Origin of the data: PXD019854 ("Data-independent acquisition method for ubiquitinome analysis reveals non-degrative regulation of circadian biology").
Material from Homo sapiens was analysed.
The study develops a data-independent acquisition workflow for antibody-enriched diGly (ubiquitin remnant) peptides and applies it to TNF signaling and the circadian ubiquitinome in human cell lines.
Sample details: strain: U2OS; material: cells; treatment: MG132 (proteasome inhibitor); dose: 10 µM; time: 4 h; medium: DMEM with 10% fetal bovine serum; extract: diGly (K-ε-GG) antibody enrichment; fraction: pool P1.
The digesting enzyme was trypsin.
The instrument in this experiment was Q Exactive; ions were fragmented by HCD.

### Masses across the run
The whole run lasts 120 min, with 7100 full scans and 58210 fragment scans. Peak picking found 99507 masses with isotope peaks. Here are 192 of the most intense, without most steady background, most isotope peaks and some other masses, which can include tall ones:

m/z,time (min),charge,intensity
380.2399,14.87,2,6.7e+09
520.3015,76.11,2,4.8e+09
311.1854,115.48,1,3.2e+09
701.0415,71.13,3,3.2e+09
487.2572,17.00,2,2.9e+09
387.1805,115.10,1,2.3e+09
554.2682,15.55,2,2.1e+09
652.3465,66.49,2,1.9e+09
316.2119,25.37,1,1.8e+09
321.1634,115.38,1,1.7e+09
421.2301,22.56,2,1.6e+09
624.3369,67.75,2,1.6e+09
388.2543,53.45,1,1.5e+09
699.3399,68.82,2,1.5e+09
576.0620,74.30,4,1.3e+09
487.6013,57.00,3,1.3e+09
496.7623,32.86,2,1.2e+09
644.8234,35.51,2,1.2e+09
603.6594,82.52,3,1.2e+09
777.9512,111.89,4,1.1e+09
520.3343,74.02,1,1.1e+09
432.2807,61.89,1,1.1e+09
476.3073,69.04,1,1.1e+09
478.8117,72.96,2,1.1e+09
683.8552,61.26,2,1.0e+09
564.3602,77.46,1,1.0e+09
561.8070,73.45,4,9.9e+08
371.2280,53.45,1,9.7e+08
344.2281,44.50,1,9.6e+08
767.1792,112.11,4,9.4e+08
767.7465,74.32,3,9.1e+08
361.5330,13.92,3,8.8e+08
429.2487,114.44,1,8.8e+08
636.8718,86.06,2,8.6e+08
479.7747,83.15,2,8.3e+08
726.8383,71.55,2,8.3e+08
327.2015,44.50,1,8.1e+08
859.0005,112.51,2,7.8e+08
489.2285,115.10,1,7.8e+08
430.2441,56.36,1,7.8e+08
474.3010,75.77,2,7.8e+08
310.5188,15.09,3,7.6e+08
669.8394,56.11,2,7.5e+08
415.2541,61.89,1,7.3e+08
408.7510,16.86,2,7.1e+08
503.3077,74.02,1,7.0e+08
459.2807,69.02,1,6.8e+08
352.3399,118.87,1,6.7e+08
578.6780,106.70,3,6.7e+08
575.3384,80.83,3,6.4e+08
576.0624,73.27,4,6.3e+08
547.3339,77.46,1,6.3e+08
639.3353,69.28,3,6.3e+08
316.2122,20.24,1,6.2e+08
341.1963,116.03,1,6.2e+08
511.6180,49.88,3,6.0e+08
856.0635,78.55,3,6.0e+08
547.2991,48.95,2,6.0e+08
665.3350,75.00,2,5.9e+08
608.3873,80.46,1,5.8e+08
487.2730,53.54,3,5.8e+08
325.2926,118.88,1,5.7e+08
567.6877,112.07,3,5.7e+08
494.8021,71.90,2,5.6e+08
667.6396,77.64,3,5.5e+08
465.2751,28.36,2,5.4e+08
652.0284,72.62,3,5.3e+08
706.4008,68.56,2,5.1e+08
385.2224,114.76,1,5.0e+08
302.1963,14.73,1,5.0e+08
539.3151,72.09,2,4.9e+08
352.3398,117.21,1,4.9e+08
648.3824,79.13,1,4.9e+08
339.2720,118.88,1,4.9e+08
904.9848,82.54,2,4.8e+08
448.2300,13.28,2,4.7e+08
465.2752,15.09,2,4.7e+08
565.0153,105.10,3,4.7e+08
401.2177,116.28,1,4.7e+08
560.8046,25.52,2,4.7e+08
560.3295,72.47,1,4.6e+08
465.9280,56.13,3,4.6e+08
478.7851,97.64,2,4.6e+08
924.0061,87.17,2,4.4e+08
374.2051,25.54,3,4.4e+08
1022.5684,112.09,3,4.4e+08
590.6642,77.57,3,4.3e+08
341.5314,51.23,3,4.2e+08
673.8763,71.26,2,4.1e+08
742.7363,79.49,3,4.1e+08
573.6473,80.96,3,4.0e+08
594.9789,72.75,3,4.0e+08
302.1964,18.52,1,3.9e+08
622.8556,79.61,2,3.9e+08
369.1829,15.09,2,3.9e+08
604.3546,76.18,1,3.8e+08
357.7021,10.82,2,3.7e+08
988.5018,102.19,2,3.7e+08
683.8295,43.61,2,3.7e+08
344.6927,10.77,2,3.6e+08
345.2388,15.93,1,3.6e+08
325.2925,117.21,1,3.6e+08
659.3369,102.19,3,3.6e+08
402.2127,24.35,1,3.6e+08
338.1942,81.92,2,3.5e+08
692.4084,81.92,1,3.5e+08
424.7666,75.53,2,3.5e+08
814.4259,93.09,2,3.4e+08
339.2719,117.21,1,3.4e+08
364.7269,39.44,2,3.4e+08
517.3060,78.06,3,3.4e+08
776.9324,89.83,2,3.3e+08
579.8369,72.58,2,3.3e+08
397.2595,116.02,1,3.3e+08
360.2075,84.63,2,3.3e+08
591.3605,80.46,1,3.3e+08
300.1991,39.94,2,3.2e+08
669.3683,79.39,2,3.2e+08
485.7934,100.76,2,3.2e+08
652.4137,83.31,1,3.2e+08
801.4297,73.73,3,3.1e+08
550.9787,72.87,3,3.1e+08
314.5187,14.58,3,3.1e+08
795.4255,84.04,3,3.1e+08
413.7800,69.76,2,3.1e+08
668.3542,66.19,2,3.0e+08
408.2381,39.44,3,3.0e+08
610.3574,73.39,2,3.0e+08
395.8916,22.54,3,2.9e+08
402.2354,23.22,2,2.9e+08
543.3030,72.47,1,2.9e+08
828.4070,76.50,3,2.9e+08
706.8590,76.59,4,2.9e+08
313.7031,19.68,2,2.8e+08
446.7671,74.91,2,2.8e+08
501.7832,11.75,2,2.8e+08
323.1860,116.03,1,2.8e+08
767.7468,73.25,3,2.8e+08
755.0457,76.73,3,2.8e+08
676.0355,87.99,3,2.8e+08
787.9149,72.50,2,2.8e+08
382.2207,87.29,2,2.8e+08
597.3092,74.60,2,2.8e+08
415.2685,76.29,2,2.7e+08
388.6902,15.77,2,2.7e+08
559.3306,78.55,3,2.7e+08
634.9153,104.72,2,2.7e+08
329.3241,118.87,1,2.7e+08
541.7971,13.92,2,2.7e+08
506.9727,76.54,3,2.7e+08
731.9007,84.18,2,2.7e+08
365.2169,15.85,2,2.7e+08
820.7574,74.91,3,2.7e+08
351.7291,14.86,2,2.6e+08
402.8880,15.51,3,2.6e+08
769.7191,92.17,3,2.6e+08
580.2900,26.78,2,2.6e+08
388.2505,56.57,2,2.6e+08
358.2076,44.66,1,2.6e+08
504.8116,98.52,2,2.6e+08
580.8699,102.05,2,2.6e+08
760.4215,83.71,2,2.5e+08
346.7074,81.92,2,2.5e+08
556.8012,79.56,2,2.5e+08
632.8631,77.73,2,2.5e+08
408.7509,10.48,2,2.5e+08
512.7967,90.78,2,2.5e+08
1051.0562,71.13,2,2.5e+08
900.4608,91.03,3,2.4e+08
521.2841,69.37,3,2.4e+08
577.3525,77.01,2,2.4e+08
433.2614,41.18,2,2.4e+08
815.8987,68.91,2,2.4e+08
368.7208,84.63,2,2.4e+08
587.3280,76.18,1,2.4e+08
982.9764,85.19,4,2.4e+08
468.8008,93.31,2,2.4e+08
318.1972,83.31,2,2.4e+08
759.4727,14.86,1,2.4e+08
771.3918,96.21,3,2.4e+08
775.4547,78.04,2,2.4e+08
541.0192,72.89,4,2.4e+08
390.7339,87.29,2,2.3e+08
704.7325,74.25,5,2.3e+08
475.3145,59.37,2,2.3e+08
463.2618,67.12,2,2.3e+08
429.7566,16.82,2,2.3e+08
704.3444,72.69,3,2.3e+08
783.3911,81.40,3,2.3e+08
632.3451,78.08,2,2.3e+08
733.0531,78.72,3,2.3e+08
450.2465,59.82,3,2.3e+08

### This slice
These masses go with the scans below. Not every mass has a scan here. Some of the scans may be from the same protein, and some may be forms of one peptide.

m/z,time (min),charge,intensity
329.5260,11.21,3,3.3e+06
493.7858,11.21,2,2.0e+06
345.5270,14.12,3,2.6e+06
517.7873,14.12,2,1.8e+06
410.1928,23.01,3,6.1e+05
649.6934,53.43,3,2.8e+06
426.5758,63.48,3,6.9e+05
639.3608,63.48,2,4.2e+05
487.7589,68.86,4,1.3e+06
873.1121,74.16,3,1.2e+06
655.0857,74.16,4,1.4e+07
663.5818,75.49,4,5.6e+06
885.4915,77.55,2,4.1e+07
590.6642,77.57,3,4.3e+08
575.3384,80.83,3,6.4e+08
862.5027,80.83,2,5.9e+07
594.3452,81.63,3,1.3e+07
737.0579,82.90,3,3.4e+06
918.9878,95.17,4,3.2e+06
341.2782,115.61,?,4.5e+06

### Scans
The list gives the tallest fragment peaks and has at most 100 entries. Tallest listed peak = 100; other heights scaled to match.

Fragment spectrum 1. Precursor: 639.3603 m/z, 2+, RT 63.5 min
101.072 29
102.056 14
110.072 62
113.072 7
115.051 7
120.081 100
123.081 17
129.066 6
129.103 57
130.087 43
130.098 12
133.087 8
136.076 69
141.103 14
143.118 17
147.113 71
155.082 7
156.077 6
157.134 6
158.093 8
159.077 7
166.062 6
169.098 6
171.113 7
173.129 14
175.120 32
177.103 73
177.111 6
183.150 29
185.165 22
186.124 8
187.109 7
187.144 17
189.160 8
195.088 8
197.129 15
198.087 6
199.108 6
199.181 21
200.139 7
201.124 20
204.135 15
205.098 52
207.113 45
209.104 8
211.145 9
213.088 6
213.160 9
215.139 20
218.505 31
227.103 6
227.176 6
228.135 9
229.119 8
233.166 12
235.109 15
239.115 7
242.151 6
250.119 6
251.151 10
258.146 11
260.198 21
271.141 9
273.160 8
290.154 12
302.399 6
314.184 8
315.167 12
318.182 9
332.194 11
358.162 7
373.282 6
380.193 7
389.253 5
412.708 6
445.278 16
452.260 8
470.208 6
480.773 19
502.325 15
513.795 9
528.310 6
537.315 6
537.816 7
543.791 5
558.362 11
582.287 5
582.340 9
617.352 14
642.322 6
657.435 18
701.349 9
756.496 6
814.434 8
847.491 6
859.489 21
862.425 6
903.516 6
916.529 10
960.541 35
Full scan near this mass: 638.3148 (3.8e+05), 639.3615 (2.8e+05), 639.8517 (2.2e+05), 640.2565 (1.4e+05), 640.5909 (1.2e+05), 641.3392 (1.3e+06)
First choice: GFLTK(gg)DELIK (almost certain, 99%)
Protein: Dynein regulatory complex protein 8 (EFCAB2, Q5VUJ9)
Annotated peaks: y1 at 147.113; y2 at 260.198; y3 at 373.282; y4 at 502.325; y5 at 617.352; y6 at 859.489; y7 at 960.541; y7 2+ at 480.773; y8 2+ at 537.315; b2 at 205.098; b3 at 318.182; y1-H2O at 129.103; y1-NH3 at 130.087; y8-H2O 2+ at 528.310; a2 at 177.103; internal DEL at 358.162; immonium E at 102.056; immonium F at 120.081; y8 2+ isotope at 537.816

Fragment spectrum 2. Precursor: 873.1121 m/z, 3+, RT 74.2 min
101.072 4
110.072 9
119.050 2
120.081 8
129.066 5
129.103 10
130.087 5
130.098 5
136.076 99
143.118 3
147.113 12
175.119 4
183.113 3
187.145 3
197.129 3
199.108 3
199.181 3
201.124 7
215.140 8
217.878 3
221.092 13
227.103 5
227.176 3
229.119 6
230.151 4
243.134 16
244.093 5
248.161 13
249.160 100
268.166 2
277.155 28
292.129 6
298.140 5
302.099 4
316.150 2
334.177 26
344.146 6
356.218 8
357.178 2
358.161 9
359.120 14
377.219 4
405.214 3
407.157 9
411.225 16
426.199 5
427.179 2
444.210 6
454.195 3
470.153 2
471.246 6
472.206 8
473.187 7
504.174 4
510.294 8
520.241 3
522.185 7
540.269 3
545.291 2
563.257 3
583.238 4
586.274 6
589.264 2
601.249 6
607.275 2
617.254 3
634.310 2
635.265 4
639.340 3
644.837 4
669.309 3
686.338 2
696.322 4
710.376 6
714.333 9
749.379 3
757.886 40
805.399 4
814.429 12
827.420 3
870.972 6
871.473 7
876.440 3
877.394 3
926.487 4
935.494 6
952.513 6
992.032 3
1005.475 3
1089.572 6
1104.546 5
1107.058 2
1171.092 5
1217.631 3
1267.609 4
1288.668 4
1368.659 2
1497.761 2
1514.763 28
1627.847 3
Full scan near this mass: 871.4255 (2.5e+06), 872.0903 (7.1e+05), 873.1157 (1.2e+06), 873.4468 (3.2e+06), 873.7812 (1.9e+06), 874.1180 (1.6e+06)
First choice: IYGADDIELLPEAQHK(gg)AEVYTK (almost certain, 99%)
Protein: C-1-tetrahydrofolate synthase, cytoplasmic (MTHFD1, P11586)
Annotated peaks: y1 at 147.113; y2 at 248.161; y3 at 411.225; y4 at 510.294; y5 at 639.340; y6 at 710.376; y7 at 952.513; y8 at 1089.572; y8 2+ at 545.291; y9 at 1217.631; y10 at 1288.668; y10 2+ at 644.837; y12 at 1514.763; y12 2+ at 757.886; y13 at 1627.847; y13 2+ at 814.429; y14 2+ at 870.972; y15 2+ at 935.494; y16 2+ at 992.032; y18 2+ at 1107.058; y20 2+ at 1171.092; b2 at 277.155; b3 at 334.177; b4 at 405.214; b5 at 520.241; b6 at 635.265; b8 at 877.394; y1-H2O at 129.103; y1-NH3 at 130.087; y2-H2O at 230.151; y12-NH3 2+ at 749.379; y15-H2O 2+ at 926.487; b6-H2O at 617.254; a2 at 249.160; a4 at 377.219; a6 at 607.275; internal GA at 129.066; internal PE-CO at 199.108; internal LL-CO at 199.181; internal DI-CO at 201.124; internal IE-CO at 215.140; internal YG at 221.092; internal PE at 227.103; internal LL at 227.176; internal DI at 229.119; internal IE at 243.134; internal GAD at 244.093; internal YGA at 292.129; internal PEA at 298.140; internal ADD at 302.099; internal DDI at 344.146; internal IEL at 356.218; internal DIE at 358.161; internal GADD at 359.120; internal YGAD at 407.157; internal PEAQ at 426.199; internal DIEL at 471.246; internal DDIE at 473.187; internal PEAQH at 563.257; internal PEAQHK(gg) at 805.399; immonium Q at 101.072; immonium H at 110.072; immonium Y at 136.076; y14 2+ isotope at 871.473

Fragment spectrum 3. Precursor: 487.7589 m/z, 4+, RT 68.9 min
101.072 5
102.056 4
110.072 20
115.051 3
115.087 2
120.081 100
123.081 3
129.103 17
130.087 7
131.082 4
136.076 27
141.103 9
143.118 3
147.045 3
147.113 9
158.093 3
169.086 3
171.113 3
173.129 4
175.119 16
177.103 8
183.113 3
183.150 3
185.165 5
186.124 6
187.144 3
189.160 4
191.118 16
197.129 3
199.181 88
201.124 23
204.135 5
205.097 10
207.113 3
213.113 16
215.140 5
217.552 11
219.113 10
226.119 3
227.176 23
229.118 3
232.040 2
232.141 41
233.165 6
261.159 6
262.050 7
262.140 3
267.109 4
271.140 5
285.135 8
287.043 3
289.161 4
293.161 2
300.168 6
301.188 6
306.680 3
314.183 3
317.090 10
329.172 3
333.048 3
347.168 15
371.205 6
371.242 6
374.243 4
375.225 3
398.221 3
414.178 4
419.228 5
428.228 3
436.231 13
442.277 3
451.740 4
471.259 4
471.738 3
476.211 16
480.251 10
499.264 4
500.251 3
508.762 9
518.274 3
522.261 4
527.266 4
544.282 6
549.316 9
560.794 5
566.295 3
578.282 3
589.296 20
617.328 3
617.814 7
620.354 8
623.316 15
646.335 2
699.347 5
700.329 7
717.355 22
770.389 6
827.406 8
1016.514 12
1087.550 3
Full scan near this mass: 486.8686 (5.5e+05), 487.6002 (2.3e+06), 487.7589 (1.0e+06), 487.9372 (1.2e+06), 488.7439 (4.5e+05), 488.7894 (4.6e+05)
First choice: IFHELTQTDK(gg)ALFNR isolated at M+1 (highly likely, 95%)
Protein: C-1-tetrahydrofolate synthase, cytoplasmic (MTHFD1, P11586)
Annotated peaks: y1 at 175.119; y2 at 289.161; y3 at 436.231; y4 at 549.316; y5 at 620.354; b2 at 261.159; b3 at 398.221; b4 at 527.266; b6 2+ at 371.205; y1-NH3 at 158.093; y7-H2O 2+ at 480.251; a2 at 233.165; a4 at 499.264; internal FHE at 414.178; immonium Q at 101.072; immonium E at 102.056; immonium H at 110.072; immonium F at 120.081

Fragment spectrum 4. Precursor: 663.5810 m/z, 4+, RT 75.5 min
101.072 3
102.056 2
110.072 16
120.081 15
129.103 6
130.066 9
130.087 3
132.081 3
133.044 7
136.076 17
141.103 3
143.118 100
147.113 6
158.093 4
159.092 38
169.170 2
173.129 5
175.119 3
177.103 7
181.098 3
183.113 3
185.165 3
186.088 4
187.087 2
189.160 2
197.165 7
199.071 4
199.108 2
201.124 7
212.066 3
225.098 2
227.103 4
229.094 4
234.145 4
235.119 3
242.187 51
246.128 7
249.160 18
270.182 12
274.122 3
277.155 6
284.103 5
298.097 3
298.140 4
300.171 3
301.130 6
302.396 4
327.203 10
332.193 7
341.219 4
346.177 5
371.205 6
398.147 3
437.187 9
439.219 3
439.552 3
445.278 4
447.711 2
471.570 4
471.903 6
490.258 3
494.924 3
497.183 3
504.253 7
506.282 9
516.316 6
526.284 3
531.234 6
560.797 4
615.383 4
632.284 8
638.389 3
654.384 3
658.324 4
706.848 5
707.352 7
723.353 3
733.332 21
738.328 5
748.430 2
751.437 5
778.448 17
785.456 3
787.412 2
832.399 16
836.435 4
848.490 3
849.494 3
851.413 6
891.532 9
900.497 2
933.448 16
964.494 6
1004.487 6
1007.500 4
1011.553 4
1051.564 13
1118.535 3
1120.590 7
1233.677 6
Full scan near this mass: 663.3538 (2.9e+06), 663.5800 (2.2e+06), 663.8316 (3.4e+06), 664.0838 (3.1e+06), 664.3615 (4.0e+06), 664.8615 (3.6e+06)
First choice: (cam)-IVGAPM(ox)HDLLLWNNATVTTC(cam)HSK (about even, 45%); or IVGAPM(ox)H(cam)DLLLWNNATVTTC(cam)HSK (less likely, 15%)
Protein: C-1-tetrahydrofolate synthase, cytoplasmic (MTHFD1, P11586), if the peptide is right
Annotated peaks, assuming the first: y1 at 147.113; y2 at 234.145; y3 at 371.205; y4 at 531.234; y5 at 632.284; y6 at 733.332; y7 at 832.399; y8 at 933.448; y9 at 1004.487; y10 at 1118.535; b2 at 270.182; b3 at 327.203; b8 2+ at 447.711; b9 at 1007.500; b9 2+ at 504.253; b10 at 1120.590; b10 2+ at 560.797; b11 at 1233.677; y1-H2O at 129.103; y1-NH3 at 130.087; y3-H2O 2+ at 177.103; a1 at 143.118; a2 at 242.187; internal NA-CO at 158.093; internal TV-CO at 173.129; internal TV-H2O at 183.113; internal NA at 186.088; internal TV at 201.124; internal HS at 225.098; internal NN at 229.094; internal C(cam)H at 298.097; internal LW at 300.171; internal WN at 301.130; internal PM(ox)HD at 497.183; internal PM(ox)HDLL at 723.353; immonium H at 110.072; immonium C(cam) at 133.044; immonium W at 159.092

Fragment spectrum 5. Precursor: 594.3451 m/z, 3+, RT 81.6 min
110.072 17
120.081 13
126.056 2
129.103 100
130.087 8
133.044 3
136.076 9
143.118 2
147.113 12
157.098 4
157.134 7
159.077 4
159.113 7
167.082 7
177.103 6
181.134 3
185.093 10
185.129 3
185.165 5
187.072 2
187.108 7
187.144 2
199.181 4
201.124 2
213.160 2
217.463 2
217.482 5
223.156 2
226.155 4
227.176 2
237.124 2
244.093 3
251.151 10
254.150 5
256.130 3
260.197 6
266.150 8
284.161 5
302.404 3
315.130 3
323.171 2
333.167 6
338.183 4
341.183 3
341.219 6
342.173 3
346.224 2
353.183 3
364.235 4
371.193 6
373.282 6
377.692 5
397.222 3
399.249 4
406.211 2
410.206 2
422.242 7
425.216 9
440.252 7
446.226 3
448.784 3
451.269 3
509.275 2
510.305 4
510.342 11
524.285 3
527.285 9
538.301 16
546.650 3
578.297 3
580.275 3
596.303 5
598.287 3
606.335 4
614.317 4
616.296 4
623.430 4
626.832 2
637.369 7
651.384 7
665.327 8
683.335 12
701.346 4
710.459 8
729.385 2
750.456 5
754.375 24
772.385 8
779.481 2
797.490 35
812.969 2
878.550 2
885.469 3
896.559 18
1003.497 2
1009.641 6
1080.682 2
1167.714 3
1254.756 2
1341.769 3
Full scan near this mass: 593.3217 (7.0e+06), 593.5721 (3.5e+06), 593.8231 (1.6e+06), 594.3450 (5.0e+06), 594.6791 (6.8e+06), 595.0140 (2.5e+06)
First choice: (cam)-VPSVSSSALVSSLHLLK (highly likely, 90%)
Protein: Coatomer subunit gamma-1 (COPG1, Q9Y678)
Annotated peaks: y1 at 147.113; y2 at 260.197; y3 at 373.282; y3 2+ at 187.144; y4 at 510.342; y5 at 623.430; y6 at 710.459; y7 at 797.490; y7 2+ at 399.249; y8 at 896.559; y8 2+ at 448.784; y9 at 1009.641; y10 at 1080.682; y11 at 1167.714; y12 at 1254.756; y13 at 1341.769; y16 2+ at 812.969; b1 at 157.098; b2 at 254.150; b3 at 341.183; b4 at 440.252; b5 at 527.285; b6 at 614.317; b7 at 701.346; b8 at 772.385; b9 at 885.469; y1-NH3 at 130.087; y7-H2O at 779.481; y8-H2O at 878.550; b3-H2O at 323.171; b4-H2O at 422.242; b5-H2O at 509.275; b6-H2O at 596.303; b7-H2O at 683.335; b8-H2O at 754.375; a1 at 129.103; a2 at 226.155; internal AL-CO at 157.134; internal SA at 159.077; internal SV-CO at 159.113; internal PS-H2O at 167.082; internal PS at 185.093; internal AL at 185.129; internal LV-CO at 185.165; internal SV at 187.108; internal LL-CO at 199.181; internal SL at 201.124; internal LV at 213.160; internal LH-CO at 223.156; internal LL at 227.176; internal LH at 251.151; internal PSV-H2O at 266.150; internal PSV at 284.161; internal SLH at 338.183; internal LHL at 364.235; internal PSVS at 371.193; internal SSLH at 425.216; internal SLHL at 451.269; immonium H at 110.072

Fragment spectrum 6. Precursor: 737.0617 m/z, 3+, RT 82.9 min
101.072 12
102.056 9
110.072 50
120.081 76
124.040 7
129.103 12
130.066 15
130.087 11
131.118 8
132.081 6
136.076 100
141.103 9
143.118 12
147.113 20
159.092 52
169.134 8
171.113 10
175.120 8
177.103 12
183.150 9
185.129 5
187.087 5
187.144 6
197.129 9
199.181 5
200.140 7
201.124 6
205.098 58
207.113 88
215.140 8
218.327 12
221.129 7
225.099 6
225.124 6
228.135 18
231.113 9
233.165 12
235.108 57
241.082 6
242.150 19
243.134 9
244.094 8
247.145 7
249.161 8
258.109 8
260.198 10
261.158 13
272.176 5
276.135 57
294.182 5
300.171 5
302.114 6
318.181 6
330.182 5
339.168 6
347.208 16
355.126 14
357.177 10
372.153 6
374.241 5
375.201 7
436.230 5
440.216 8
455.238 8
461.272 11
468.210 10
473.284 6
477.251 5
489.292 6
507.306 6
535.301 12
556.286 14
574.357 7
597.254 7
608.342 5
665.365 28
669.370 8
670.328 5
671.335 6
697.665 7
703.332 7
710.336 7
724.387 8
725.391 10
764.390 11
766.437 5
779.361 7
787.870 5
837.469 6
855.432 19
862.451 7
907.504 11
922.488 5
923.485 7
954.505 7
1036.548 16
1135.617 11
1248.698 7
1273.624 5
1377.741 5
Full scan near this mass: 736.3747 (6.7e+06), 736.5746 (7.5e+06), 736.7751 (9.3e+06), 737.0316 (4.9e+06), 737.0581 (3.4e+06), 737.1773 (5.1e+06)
First choice: AYIQENLELVEK(gg)GFSNLK (highly likely, 90%)
Protein: C-1-tetrahydrofolate synthase, cytoplasmic (MTHFD1, P11586)
Annotated peaks: y1 at 147.113; y2 at 260.198; y3 at 374.241; y4 at 461.272; y5 at 608.342; y6 at 665.365; y7 at 907.504; y8 at 1036.548; y9 at 1135.617; y10 at 1248.698; y11 at 1377.741; b2 at 235.108; y1-H2O at 129.103; y1-NH3 at 130.087; y15-H2O 2+ at 922.488; b3-H2O at 330.182; b12-NH3 2+ at 764.390; a2 at 207.113; internal ENL-H2O at 339.168; internal ENL at 357.177; internal QEN at 372.153; immonium Q at 101.072; immonium E at 102.056; immonium F at 120.081; immonium Y at 136.076
Further peaks fit a co-eluting peptide: FGAVFLWDSGSSVGEITGHNK (3+), giving b2 at 205.098; y2 at 261.158; b3 at 276.135; b4 at 375.201; y4 at 455.238; y5 at 556.286; y6 at 669.370; y8 at 855.432; y9 at 954.505

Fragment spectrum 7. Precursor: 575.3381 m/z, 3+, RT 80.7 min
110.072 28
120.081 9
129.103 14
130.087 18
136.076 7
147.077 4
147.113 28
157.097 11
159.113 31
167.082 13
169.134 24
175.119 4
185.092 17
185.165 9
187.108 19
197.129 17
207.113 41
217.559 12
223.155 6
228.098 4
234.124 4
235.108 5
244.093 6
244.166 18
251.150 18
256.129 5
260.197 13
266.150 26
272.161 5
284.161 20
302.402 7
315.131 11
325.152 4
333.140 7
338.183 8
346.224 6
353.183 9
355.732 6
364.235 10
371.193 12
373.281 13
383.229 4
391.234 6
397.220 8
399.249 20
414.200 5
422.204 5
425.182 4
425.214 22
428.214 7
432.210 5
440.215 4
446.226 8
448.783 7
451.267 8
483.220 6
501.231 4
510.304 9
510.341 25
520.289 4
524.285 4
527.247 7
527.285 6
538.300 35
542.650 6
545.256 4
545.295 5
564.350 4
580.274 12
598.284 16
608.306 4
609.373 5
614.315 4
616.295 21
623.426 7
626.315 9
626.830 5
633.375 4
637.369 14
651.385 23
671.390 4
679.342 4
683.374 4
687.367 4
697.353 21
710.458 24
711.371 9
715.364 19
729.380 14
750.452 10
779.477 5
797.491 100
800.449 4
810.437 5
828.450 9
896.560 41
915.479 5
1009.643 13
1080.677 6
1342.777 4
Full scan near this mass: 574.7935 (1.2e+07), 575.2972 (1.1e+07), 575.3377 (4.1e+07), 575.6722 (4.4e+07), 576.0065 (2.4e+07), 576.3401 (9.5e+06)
Compared with scan 5, the neutral mass is about 57.02 Da lighter. Shared peaks include scan 5's y5, y6, y7, y7 2+, y8, y8 2+, y9 and y10. Moved by the same mass: scan 5's b2 to 197.129, b3 to 284.161, b4 to 383.229, b8 to 715.364, b9 to 828.450.
First choice: VPSVSSSALVSSLHLLK (almost certain, 99%)
Protein: Coatomer subunit gamma-1 (COPG1, Q9Y678)
Annotated peaks: y1 at 147.113; y2 at 260.197; y3 at 373.281; y4 at 510.341; y5 at 623.426; y6 at 710.458; y6 2+ at 355.732; y7 at 797.491; y7 2+ at 399.249; y8 at 896.560; y8 2+ at 448.783; y9 at 1009.643; y10 at 1080.677; y13 2+ at 671.390; b2 at 197.129; b3 at 284.161; b4 at 383.229; b8 at 715.364; b9 at 828.450; y1-H2O at 129.103; y1-NH3 at 130.087; y7-H2O at 779.477; b3-H2O at 266.150; b7-H2O at 626.315; b8-H2O at 697.353; b9-H2O at 810.437; a2 at 169.134; a8 at 687.367; a9 at 800.449; internal PS-CO at 157.097; internal SV-CO at 159.113; internal PS-H2O at 167.082; internal PS at 185.092; internal SV at 187.108; internal LH-CO at 223.155; internal LH at 251.150; internal SAL at 272.161; internal SSSA at 333.140; internal SLH at 338.183; internal LHL at 364.235; internal PSVS at 371.193; internal SSLH at 425.214; internal SLHL at 451.267; internal PSVSSS at 545.256; immonium H at 110.072

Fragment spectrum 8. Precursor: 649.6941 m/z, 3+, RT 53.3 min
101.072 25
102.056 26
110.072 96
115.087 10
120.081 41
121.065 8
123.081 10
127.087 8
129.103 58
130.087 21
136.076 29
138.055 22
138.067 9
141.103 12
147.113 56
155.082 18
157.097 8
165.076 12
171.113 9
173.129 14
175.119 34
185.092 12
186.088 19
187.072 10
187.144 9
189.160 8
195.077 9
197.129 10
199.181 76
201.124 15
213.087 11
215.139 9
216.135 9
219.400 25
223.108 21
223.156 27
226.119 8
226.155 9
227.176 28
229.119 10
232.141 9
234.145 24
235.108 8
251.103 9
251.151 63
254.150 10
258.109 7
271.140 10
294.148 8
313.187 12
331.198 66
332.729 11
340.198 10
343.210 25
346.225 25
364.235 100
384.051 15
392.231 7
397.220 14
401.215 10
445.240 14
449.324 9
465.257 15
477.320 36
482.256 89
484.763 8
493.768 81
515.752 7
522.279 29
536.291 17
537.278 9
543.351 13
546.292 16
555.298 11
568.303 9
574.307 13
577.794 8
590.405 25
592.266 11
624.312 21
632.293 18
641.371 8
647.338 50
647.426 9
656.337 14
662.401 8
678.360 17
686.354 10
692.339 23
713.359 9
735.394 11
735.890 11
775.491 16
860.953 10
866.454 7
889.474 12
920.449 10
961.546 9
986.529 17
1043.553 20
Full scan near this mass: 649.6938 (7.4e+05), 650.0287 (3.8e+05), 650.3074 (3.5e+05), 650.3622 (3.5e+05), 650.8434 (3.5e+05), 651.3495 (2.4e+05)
First choice: ILHLLGQEGPK(gg)TTNPSK (almost certain, 99%)
Protein: Coatomer subunit gamma-1 (COPG1, Q9Y678)
Annotated peaks: y1 at 147.113; y2 at 234.145; y3 at 331.198; y4 at 445.240; y5 at 546.292; y6 at 647.338; y7 at 889.474; y8 at 986.529; y8 2+ at 493.768; y9 at 1043.553; y9 2+ at 522.279; y13 2+ at 735.890; y15 2+ at 860.953; y15 3+ at 574.307; b2 at 227.176; b3 at 364.235; b4 at 477.320; b5 at 590.405; b6 at 647.426; b7 at 775.491; b9 at 961.546; y1-H2O at 129.103; y1-NH3 at 130.087; y2-H2O at 216.135; y3-H2O at 313.187; y3-H2O 2+ at 157.097; y8-H2O 2+ at 484.763; y10-H2O 2+ at 577.794; b3-H2O at 346.225; a2 at 199.181; a4 at 449.324; internal GP-CO at 127.087; internal GP at 155.082; internal LG at 171.113; internal PS at 185.092; internal GQ at 186.088; internal EG at 187.072; internal LH-CO at 223.156; internal LH at 251.151; internal QE at 258.109; internal PK(gg) at 340.198; internal GPK(gg) at 397.220; internal PK(gg)TTN at 656.337; immonium Q at 101.072; immonium E at 102.056; immonium H at 110.072

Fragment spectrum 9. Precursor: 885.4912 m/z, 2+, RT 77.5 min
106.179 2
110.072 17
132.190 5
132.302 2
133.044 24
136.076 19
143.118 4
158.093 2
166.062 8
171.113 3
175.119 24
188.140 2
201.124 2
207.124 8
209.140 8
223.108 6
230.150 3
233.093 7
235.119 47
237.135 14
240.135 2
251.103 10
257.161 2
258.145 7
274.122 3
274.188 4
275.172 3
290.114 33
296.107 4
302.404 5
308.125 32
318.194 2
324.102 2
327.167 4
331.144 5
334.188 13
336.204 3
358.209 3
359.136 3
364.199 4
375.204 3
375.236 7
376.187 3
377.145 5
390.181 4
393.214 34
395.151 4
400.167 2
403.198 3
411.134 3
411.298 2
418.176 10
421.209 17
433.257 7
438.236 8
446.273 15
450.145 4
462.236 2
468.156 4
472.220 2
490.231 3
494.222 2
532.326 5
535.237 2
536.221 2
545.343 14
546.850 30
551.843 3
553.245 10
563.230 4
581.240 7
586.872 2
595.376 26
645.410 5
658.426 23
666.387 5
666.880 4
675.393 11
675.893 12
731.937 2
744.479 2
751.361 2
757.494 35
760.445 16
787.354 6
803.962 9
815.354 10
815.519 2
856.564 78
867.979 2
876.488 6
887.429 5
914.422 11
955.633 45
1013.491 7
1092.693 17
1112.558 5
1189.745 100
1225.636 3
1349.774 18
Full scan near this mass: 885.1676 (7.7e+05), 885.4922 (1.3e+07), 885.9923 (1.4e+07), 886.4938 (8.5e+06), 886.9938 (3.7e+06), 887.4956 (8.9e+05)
First choice: YSGLC(cam)PHVVVLVATVR (almost certain, 99%)
Protein: C-1-tetrahydrofolate synthase, cytoplasmic (MTHFD1, P11586)
Annotated peaks: y1 at 175.119; y2 at 274.188; y3 at 375.236; y4 at 446.273; y5 at 545.343; y6 at 658.426; y7 at 757.494; y8 at 856.564; y9 at 955.633; y10 at 1092.693; y10 2+ at 546.850; y11 at 1189.745; y11 2+ at 595.376; y12 at 1349.774; y12 2+ at 675.393; y13 2+ at 731.937; y14 2+ at 760.445; y15 2+ at 803.962; b2 at 251.103; b3 at 308.125; b4 at 421.209; b5 at 581.240; b7 at 815.354; b8 at 914.422; b9 at 1013.491; b10 at 1112.558; b11 at 1225.636; y1-NH3 at 158.093; y2-NH3 at 257.161; y3-NH3 at 358.209; y12-H2O 2+ at 666.387; y12-NH3 2+ at 666.880; b2-H2O at 233.093; b3-H2O at 290.114; b4-H2O at 403.198; b5-H2O at 563.230; a2 at 223.108; a4 at 393.214; a5 at 553.245; a7 at 787.354; precursor-H2O 2+ at 876.488; internal GL-CO at 143.118; internal GL at 171.113; internal TV at 201.124; internal PH-CO at 207.124; internal HV-CO at 209.140; internal PH at 235.119; internal HV at 237.135; internal SGL-H2O at 240.135; internal SGL at 258.145; internal LC(cam) at 274.122; internal GLC(cam) at 331.144; internal PHV at 334.188; internal HVV at 336.204; internal C(cam)PH at 395.151; internal VVVL at 411.298; internal SGLC(cam) at 418.176; internal PHVV at 433.257; internal C(cam)PHV at 494.222; internal PHVVV at 532.326; internal PHVVVL at 645.410; immonium H at 110.072; immonium C(cam) at 133.044; immonium Y at 136.076; y12 2+ isotope at 675.893

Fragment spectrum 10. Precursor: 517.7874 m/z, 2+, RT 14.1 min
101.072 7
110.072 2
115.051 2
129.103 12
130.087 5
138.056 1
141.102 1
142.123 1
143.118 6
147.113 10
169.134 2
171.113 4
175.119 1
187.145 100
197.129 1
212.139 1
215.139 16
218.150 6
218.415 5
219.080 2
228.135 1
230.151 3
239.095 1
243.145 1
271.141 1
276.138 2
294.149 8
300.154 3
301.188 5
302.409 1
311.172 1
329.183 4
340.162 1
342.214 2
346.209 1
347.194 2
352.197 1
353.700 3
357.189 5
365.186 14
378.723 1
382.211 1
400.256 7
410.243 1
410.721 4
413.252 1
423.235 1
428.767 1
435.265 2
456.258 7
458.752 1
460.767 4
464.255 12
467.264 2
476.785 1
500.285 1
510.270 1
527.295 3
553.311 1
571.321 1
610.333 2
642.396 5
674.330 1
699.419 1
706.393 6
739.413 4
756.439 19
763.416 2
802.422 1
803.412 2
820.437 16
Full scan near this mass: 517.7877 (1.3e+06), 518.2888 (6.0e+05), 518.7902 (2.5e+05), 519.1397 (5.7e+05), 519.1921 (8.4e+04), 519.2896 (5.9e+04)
First choice: TLNK(gg)VAM(ox)K (almost certain, 99%)
Protein: Coatomer subunit gamma-1 (COPG1, Q9Y678) (or a close relative)
Annotated peaks: y1 at 147.113; y2 at 294.149; y3 at 365.186; y4 at 464.255; y5 at 706.393; y5 2+ at 353.700; y6 at 820.437; y6 2+ at 410.721; y7 2+ at 467.264; b2 at 215.139; b3 at 329.183; b4 at 571.321; y1-H2O at 129.103; y1-NH3 at 130.087; y2-CH4SO at 230.151; y2-H2O at 276.138; y4-CH4SO at 400.256; y5-CH4SO at 642.396; y6-CH4SO at 756.439; y6-NH3 at 803.412; y6-CH4SO 2+ at 378.723; y7-CH4SO 2+ at 435.265; y7-NH3 2+ at 458.752; b2-H2O at 197.129; b3-H2O at 311.172; b4-H2O at 553.311; a2 at 187.145; a3 at 301.188; internal VA-CO at 143.118; internal VA at 171.113; internal AM(ox) at 219.080; internal LN at 228.135; internal K(gg)V at 342.214; internal NK(gg) at 357.189; internal K(gg)VA at 413.252; internal NK(gg)V at 456.258; internal NK(gg)VA at 527.295

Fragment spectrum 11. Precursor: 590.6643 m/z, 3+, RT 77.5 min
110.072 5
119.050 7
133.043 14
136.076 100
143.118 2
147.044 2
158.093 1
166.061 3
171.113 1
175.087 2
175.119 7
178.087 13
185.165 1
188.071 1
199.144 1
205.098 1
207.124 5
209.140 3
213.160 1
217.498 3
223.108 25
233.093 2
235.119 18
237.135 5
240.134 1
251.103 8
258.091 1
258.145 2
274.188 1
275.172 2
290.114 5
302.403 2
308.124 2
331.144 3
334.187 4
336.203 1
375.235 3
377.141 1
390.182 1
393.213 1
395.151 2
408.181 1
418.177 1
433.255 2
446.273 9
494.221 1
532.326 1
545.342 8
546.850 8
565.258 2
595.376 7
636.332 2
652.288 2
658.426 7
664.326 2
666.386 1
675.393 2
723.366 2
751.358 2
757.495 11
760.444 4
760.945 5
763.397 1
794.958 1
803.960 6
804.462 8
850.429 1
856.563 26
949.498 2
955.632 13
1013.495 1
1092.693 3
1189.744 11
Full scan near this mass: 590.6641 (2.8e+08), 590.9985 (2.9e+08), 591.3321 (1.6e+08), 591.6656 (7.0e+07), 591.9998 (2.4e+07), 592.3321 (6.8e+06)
The same neutral mass as scan 9, at another charge and at about the same time. Shared peaks include that scan's y9, y10, y10 2+, y11, y11 2+, y12 2+, y14 2+ and y15 2+.
First choice: YSGLC(cam)PHVVVLVATVR (almost certain, 99%)
Protein: C-1-tetrahydrofolate synthase, cytoplasmic (MTHFD1, P11586)
Annotated peaks: y1 at 175.119; y2 at 274.188; y3 at 375.235; y4 at 446.273; y5 at 545.342; y6 at 658.426; y7 at 757.495; y8 at 856.563; y9 at 955.632; y10 at 1092.693; y10 2+ at 546.850; y11 at 1189.744; y11 2+ at 595.376; y12 2+ at 675.393; y14 2+ at 760.444; y15 2+ at 803.960; b2 at 251.103; b3 at 308.124; b7 2+ at 408.181; b9 at 1013.495; y1-NH3 at 158.093; y12-H2O 2+ at 666.386; y15-H2O 2+ at 794.958; b2-H2O at 233.093; b3-H2O at 290.114; a2 at 223.108; internal GL-CO at 143.118; internal GL at 171.113; internal VL-CO at 185.165; internal VV at 199.144; internal PH-CO at 207.124; internal HV-CO at 209.140; internal VL at 213.160; internal PH at 235.119; internal HV at 237.135; internal SGL-H2O at 240.134; internal C(cam)P at 258.091; internal SGL at 258.145; internal GLC(cam) at 331.144; internal PHV at 334.187; internal HVV at 336.203; internal C(cam)PH at 395.151; internal SGLC(cam) at 418.177; internal PHVV at 433.255; internal C(cam)PHV at 494.221; internal PHVVV at 532.326; immonium H at 110.072; immonium C(cam) at 133.043; immonium Y at 136.076; y14 2+ isotope at 760.945; y15 2+ isotope at 804.462

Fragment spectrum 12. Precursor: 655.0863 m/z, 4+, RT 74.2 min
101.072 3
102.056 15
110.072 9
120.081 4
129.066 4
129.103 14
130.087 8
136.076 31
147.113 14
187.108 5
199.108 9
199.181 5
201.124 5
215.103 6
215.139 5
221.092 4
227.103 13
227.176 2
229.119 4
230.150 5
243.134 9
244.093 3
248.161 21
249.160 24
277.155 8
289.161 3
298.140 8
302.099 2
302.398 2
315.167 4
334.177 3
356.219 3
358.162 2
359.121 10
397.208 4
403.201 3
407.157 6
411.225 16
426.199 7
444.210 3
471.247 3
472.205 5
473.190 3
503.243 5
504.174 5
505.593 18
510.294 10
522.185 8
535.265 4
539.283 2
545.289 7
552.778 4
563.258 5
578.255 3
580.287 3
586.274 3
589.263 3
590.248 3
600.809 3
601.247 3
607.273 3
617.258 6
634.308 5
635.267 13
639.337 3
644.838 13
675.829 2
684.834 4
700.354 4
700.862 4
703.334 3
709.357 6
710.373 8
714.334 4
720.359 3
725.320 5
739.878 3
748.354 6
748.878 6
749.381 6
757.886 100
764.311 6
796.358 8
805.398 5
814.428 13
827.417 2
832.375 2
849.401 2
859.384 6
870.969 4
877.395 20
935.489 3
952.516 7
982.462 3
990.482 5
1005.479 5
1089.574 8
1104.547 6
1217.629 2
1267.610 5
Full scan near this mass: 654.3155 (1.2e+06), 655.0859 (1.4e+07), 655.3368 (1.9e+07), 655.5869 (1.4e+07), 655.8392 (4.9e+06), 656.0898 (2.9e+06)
The same neutral mass as scan 2, at another charge and at about the same time. The peaks in common include that scan's y8, y8 2+, y9, y10 2+, y12 2+, y13 2+, y14 2+ and y15 2+.
First choice: IYGADDIELLPEAQHK(gg)AEVYTK (almost certain, 99%)
Protein: C-1-tetrahydrofolate synthase, cytoplasmic (MTHFD1, P11586)
Annotated peaks: y1 at 147.113; y2 at 248.161; y3 at 411.225; y4 at 510.294; y5 at 639.337; y6 at 710.373; y7 at 952.516; y8 at 1089.574; y8 2+ at 545.289; y9 at 1217.629; y10 2+ at 644.838; y11 2+ at 709.357; y12 2+ at 757.886; y12 3+ at 505.593; y13 2+ at 814.428; y14 2+ at 870.969; y15 2+ at 935.489; b2 at 277.155; b3 at 334.177; b6 at 635.267; b7 at 748.354; b8 at 877.395; b9 at 990.482; y1-H2O at 129.103; y1-NH3 at 130.087; y2-H2O at 230.150; y9-NH3 2+ at 600.809; y11-H2O 2+ at 700.354; y12-H2O 2+ at 748.878; b6-H2O at 617.258; b8-H2O at 859.384; a2 at 249.160; a6 at 607.273; a7 at 720.359; a8 at 849.401; internal GA at 129.066; internal PE-CO at 199.108; internal LL-CO at 199.181; internal DI-CO at 201.124; internal IE-CO at 215.139; internal YG at 221.092; internal PE at 227.103; internal LL at 227.176; internal DI at 229.119; internal IE at 243.134; internal GAD at 244.093; internal PEA at 298.140; internal ADD at 302.099; internal IEL at 356.219; internal DIE at 358.162; internal GADD at 359.121; internal YGAD at 407.157; internal PEAQ at 426.199; internal DIEL at 471.247; internal DDIE at 473.190; internal PEAQH at 563.258; internal HK(gg)AE at 580.287; internal PEAQHK(gg) at 805.398; immonium Q at 101.072; immonium E at 102.056; immonium H at 110.072; immonium Y at 136.076; y11-H2O 2+ isotope at 700.862; y12-H2O 2+ isotope at 749.381
Further peaks fit a co-eluting peptide: DVLSVAFSSDNR (2+), giving b2 at 215.103; y2 at 289.161; y5 at 578.255; y6 at 725.320; y7 at 796.358; y9 at 982.462

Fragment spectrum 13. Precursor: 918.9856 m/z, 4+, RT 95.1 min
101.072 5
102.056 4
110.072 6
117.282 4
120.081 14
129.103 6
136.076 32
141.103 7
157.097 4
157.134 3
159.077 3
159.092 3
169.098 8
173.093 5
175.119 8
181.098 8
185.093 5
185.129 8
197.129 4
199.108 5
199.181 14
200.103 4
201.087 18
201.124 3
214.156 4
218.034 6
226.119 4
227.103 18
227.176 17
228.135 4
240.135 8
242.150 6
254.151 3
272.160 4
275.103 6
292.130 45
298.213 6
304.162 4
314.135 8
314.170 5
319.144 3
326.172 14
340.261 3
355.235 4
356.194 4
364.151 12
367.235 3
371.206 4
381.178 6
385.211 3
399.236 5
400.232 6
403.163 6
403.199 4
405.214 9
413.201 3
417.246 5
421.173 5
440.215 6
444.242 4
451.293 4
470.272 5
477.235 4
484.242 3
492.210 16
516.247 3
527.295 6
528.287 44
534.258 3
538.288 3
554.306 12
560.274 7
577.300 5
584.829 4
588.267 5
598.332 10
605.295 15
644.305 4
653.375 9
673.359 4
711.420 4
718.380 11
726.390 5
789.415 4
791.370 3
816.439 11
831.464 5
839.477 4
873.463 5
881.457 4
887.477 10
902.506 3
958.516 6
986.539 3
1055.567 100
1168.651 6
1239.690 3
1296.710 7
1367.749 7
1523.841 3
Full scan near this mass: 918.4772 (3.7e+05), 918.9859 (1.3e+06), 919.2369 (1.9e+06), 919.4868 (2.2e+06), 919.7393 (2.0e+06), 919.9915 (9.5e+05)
First choice: AEYQILLASPEVNGFFGAK(gg)GVAGAIPAAYVHIER (almost certain, 99%)
Protein: CDP-diacylglycerol--glycerol-3-phosphate 3-phosphatidyltransferase, mitochondrial (PGS1, Q32NB8)
Annotated peaks: y1 at 175.119; y2 at 304.162; y3 at 417.246; y4 at 554.306; y5 at 653.375; y6 at 816.439; y7 at 887.477; y7 2+ at 444.242; y8 at 958.516; y9 at 1055.567; y9 2+ at 528.287; y10 at 1168.651; y10 2+ at 584.829; y11 at 1239.690; y12 at 1296.710; y13 at 1367.749; y15 at 1523.841; b2 at 201.087; b3 at 364.151; b4 at 492.210; b5 at 605.295; b6 at 718.380; b7 at 831.464; b8 at 902.506; y3-H2O at 399.236; b5-NH3 at 588.267; a2 at 173.093; a5 at 577.300; internal GV-CO at 129.103; internal PA-CO at 141.103; internal GV at 157.097; internal LA-CO at 157.134; internal AS at 159.077; internal PA at 169.098; internal SP at 185.093; internal LA at 185.129; internal PE-CO at 199.108; internal IL-CO at 199.181; internal AGA at 200.103; internal QI-CO at 214.156; internal PE at 227.103; internal IL at 227.176; internal GVA at 228.135; internal PAA at 240.135; internal QI at 242.150; internal LAS-H2O at 254.151; internal LAS at 272.160; internal YQ at 292.130; internal LLA at 298.213; internal SPE at 314.135; internal PEV at 326.172; internal ILL at 340.261; internal QIL at 355.235; internal GAK(gg) at 371.206; internal EYQ-H2O at 403.163; internal PAAY at 403.199; internal YQI at 405.214; internal SPEV at 413.201; internal EYQ at 421.173; internal PEVN at 440.215; internal AK(gg)GV at 470.272; internal EYQI at 534.258; internal PEVNGF at 644.305; immonium Q at 101.072; immonium E at 102.056; immonium H at 110.072; immonium F at 120.081; immonium Y at 136.076

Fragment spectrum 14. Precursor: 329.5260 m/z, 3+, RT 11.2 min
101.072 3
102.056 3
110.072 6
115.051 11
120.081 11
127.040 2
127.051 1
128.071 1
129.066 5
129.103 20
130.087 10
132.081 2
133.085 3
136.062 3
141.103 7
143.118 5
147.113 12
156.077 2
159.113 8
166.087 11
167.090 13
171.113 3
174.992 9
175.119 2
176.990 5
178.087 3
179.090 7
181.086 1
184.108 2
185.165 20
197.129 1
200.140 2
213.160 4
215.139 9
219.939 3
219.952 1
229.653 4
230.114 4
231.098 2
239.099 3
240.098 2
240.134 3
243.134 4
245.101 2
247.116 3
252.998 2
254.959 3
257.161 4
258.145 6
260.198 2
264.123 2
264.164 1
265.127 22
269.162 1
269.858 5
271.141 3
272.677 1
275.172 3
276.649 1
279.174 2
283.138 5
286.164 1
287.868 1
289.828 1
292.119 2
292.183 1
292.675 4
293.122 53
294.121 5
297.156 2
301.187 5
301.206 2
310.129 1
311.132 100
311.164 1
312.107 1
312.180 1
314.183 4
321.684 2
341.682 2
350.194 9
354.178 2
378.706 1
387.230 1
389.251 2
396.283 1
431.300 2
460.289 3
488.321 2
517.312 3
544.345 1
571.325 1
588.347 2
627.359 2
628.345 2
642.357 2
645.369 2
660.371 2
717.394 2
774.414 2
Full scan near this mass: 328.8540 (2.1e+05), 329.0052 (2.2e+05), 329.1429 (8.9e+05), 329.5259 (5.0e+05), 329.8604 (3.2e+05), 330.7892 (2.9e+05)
First choice: VLEQK(gg)QK (highly likely, 90%)
Protein: Coatomer subunit gamma-1 (COPG1, Q9Y678) (or a close relative)
Annotated peaks: y1 at 147.113; y2 at 275.172; y3 at 517.312; y4 at 645.369; y5 at 774.414; b2 at 213.160; y1-H2O at 129.103; y1-NH3 at 130.087; y2-H2O at 257.161; y2-NH3 at 258.145; y4-H2O at 627.359; y4-NH3 at 628.345; y5-H2O 2+ at 378.706; a2 at 185.165; immonium Q at 101.072; immonium E at 102.056

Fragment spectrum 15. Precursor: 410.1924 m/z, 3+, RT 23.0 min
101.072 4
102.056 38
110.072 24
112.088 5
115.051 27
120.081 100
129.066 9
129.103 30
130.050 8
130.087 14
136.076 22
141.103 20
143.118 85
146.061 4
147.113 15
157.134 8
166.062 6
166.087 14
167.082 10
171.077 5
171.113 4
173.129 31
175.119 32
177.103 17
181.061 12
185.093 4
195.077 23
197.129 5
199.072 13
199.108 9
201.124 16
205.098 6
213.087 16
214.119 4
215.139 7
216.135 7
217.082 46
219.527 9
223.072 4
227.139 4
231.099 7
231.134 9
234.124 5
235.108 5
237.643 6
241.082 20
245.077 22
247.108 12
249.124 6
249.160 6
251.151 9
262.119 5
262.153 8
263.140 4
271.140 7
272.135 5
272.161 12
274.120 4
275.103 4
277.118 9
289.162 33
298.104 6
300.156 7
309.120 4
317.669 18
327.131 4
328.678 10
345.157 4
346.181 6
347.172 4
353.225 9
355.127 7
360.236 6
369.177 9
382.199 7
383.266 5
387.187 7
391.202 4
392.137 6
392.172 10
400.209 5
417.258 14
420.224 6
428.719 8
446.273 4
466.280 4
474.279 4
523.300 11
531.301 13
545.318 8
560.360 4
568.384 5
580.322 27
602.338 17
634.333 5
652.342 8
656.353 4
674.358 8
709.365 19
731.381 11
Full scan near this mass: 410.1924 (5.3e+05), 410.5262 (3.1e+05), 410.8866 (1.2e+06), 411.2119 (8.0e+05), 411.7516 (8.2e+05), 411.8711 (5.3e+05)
First choice: EEGGFEYK(gg)R (almost certain, 99%)
Protein: Coatomer subunit gamma-1 (COPG1, Q9Y678)
Annotated peaks: y1 at 175.119; y2 at 417.258; y3 at 580.322; y4 at 709.365; y5 2+ at 428.719; y4-H2O 2+ at 346.181; b2-H2O at 241.082; b3-H2O at 298.104; b4-H2O at 355.127; a1 at 102.056; a2 at 231.099; internal GGF at 262.119; immonium R-NH3 at 112.088; immonium F at 120.081; immonium Y at 136.076

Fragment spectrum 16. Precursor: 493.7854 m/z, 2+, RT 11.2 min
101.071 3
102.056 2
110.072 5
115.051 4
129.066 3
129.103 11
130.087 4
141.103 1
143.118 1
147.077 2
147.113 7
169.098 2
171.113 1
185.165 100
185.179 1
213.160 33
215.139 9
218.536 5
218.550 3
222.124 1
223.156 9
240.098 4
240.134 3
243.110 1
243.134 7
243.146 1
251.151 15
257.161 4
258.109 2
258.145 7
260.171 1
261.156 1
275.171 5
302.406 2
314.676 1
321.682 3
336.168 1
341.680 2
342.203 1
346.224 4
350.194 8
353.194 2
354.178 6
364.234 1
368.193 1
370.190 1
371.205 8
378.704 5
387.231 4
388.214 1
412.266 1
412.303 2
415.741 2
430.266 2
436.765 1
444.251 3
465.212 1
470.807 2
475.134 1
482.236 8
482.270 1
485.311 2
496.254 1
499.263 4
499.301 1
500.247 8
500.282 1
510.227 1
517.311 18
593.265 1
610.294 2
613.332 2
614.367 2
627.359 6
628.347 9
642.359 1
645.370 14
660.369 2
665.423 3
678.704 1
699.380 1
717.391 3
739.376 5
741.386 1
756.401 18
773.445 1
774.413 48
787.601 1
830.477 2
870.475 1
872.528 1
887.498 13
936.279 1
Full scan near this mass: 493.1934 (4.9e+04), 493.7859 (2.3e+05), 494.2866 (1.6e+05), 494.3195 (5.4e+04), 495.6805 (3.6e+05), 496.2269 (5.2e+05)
The same neutral mass as scan 14, at another charge and at about the same time. Recurring here: that scan's b2, y1, y2, y3, y4 and y5.
First choice: VLEQK(gg)QK (almost certain, 99%)
Protein: Coatomer subunit gamma-1 (COPG1, Q9Y678) (or a close relative)
Annotated peaks: y1 at 147.113; y2 at 275.171; y3 at 517.311; y4 at 645.370; y5 at 774.413; y6 at 887.498; y6 2+ at 444.251; b2 at 213.160; b3 at 342.203; y1-H2O at 129.103; y1-NH3 at 130.087; y2-H2O at 257.161; y2-NH3 at 258.145; y3-H2O at 499.301; y3-NH3 at 500.282; y4-H2O at 627.359; y4-NH3 at 628.347; y4-NH3 2+ at 314.676; y5-H2O at 756.401; y5-H2O 2+ at 378.704; y6-NH3 at 870.475; a2 at 185.165; internal LE-CO at 215.139; internal EQ-H2O at 240.098; internal LE at 243.134; internal EQ at 258.109; internal QK(gg) at 371.205; internal EQK(gg)-H2O at 482.236; internal QK(gg)Q at 499.263; internal EQK(gg) at 500.247; internal LEQK(gg) at 613.332; immonium Q at 101.071; immonium E at 102.056

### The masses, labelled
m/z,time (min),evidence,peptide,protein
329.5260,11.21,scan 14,VLEQK(gg)QK,COPG1 (or a close relative)
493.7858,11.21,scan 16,VLEQK(gg)QK,COPG1 (or a close relative)
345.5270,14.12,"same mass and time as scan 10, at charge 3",TLNK(gg)VAM(ox)K,COPG1 (or a close relative)
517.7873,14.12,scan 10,TLNK(gg)VAM(ox)K,COPG1 (or a close relative)
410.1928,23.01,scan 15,EEGGFEYK(gg)R,COPG1
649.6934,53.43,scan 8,ILHLLGQEGPK(gg)TTNPSK,COPG1
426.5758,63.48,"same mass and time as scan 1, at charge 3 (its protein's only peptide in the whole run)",GFLTK(gg)DELIK,EFCAB2 (rests on one peptide)
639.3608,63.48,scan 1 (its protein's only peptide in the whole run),GFLTK(gg)DELIK,EFCAB2 (rests on one peptide)
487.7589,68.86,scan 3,IFHELTQTDK(gg)ALFNR isolated at M+1,MTHFD1
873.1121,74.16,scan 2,IYGADDIELLPEAQHK(gg)AEVYTK,MTHFD1
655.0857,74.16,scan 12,IYGADDIELLPEAQHK(gg)AEVYTK,MTHFD1
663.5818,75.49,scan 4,(cam)-IVGAPM(ox)HDLLLWNNATVTTC(cam)HSK (only a guess),"MTHFD1, if the peptide is right"
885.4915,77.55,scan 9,YSGLC(cam)PHVVVLVATVR,MTHFD1
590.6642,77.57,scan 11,YSGLC(cam)PHVVVLVATVR,MTHFD1
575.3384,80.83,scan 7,VPSVSSSALVSSLHLLK,COPG1
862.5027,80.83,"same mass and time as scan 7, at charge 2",VPSVSSSALVSSLHLLK,COPG1
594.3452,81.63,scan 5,(cam)-VPSVSSSALVSSLHLLK,COPG1
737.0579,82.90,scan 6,AYIQENLELVEK(gg)GFSNLK,MTHFD1
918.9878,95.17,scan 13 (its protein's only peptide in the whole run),AEYQILLASPEVNGFFGAK(gg)GVAGAIPAAYVHIER,PGS1 (rests on one peptide)
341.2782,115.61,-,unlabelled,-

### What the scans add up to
- Scans 2, 3, 6, 9, 11 and 12: 4 peptides of C-1-tetrahydrofolate synthase, cytoplasmic (MTHFD1, P11586). These scans cover residues 464-478, 687-702, 722-739 and 833-854 of its 935 residues. Scan 4 may belong here too.
- Scans 5, 7, 8, 10, 14, 15 and 16: 5 peptides of Coatomer subunit gamma-1 (COPG1, Q9Y678). These scans cover residues 152-168, 310-317, 407-415, 455-471 and 534-540 of its 874 residues. 2 of the peptides could also come from a close relative.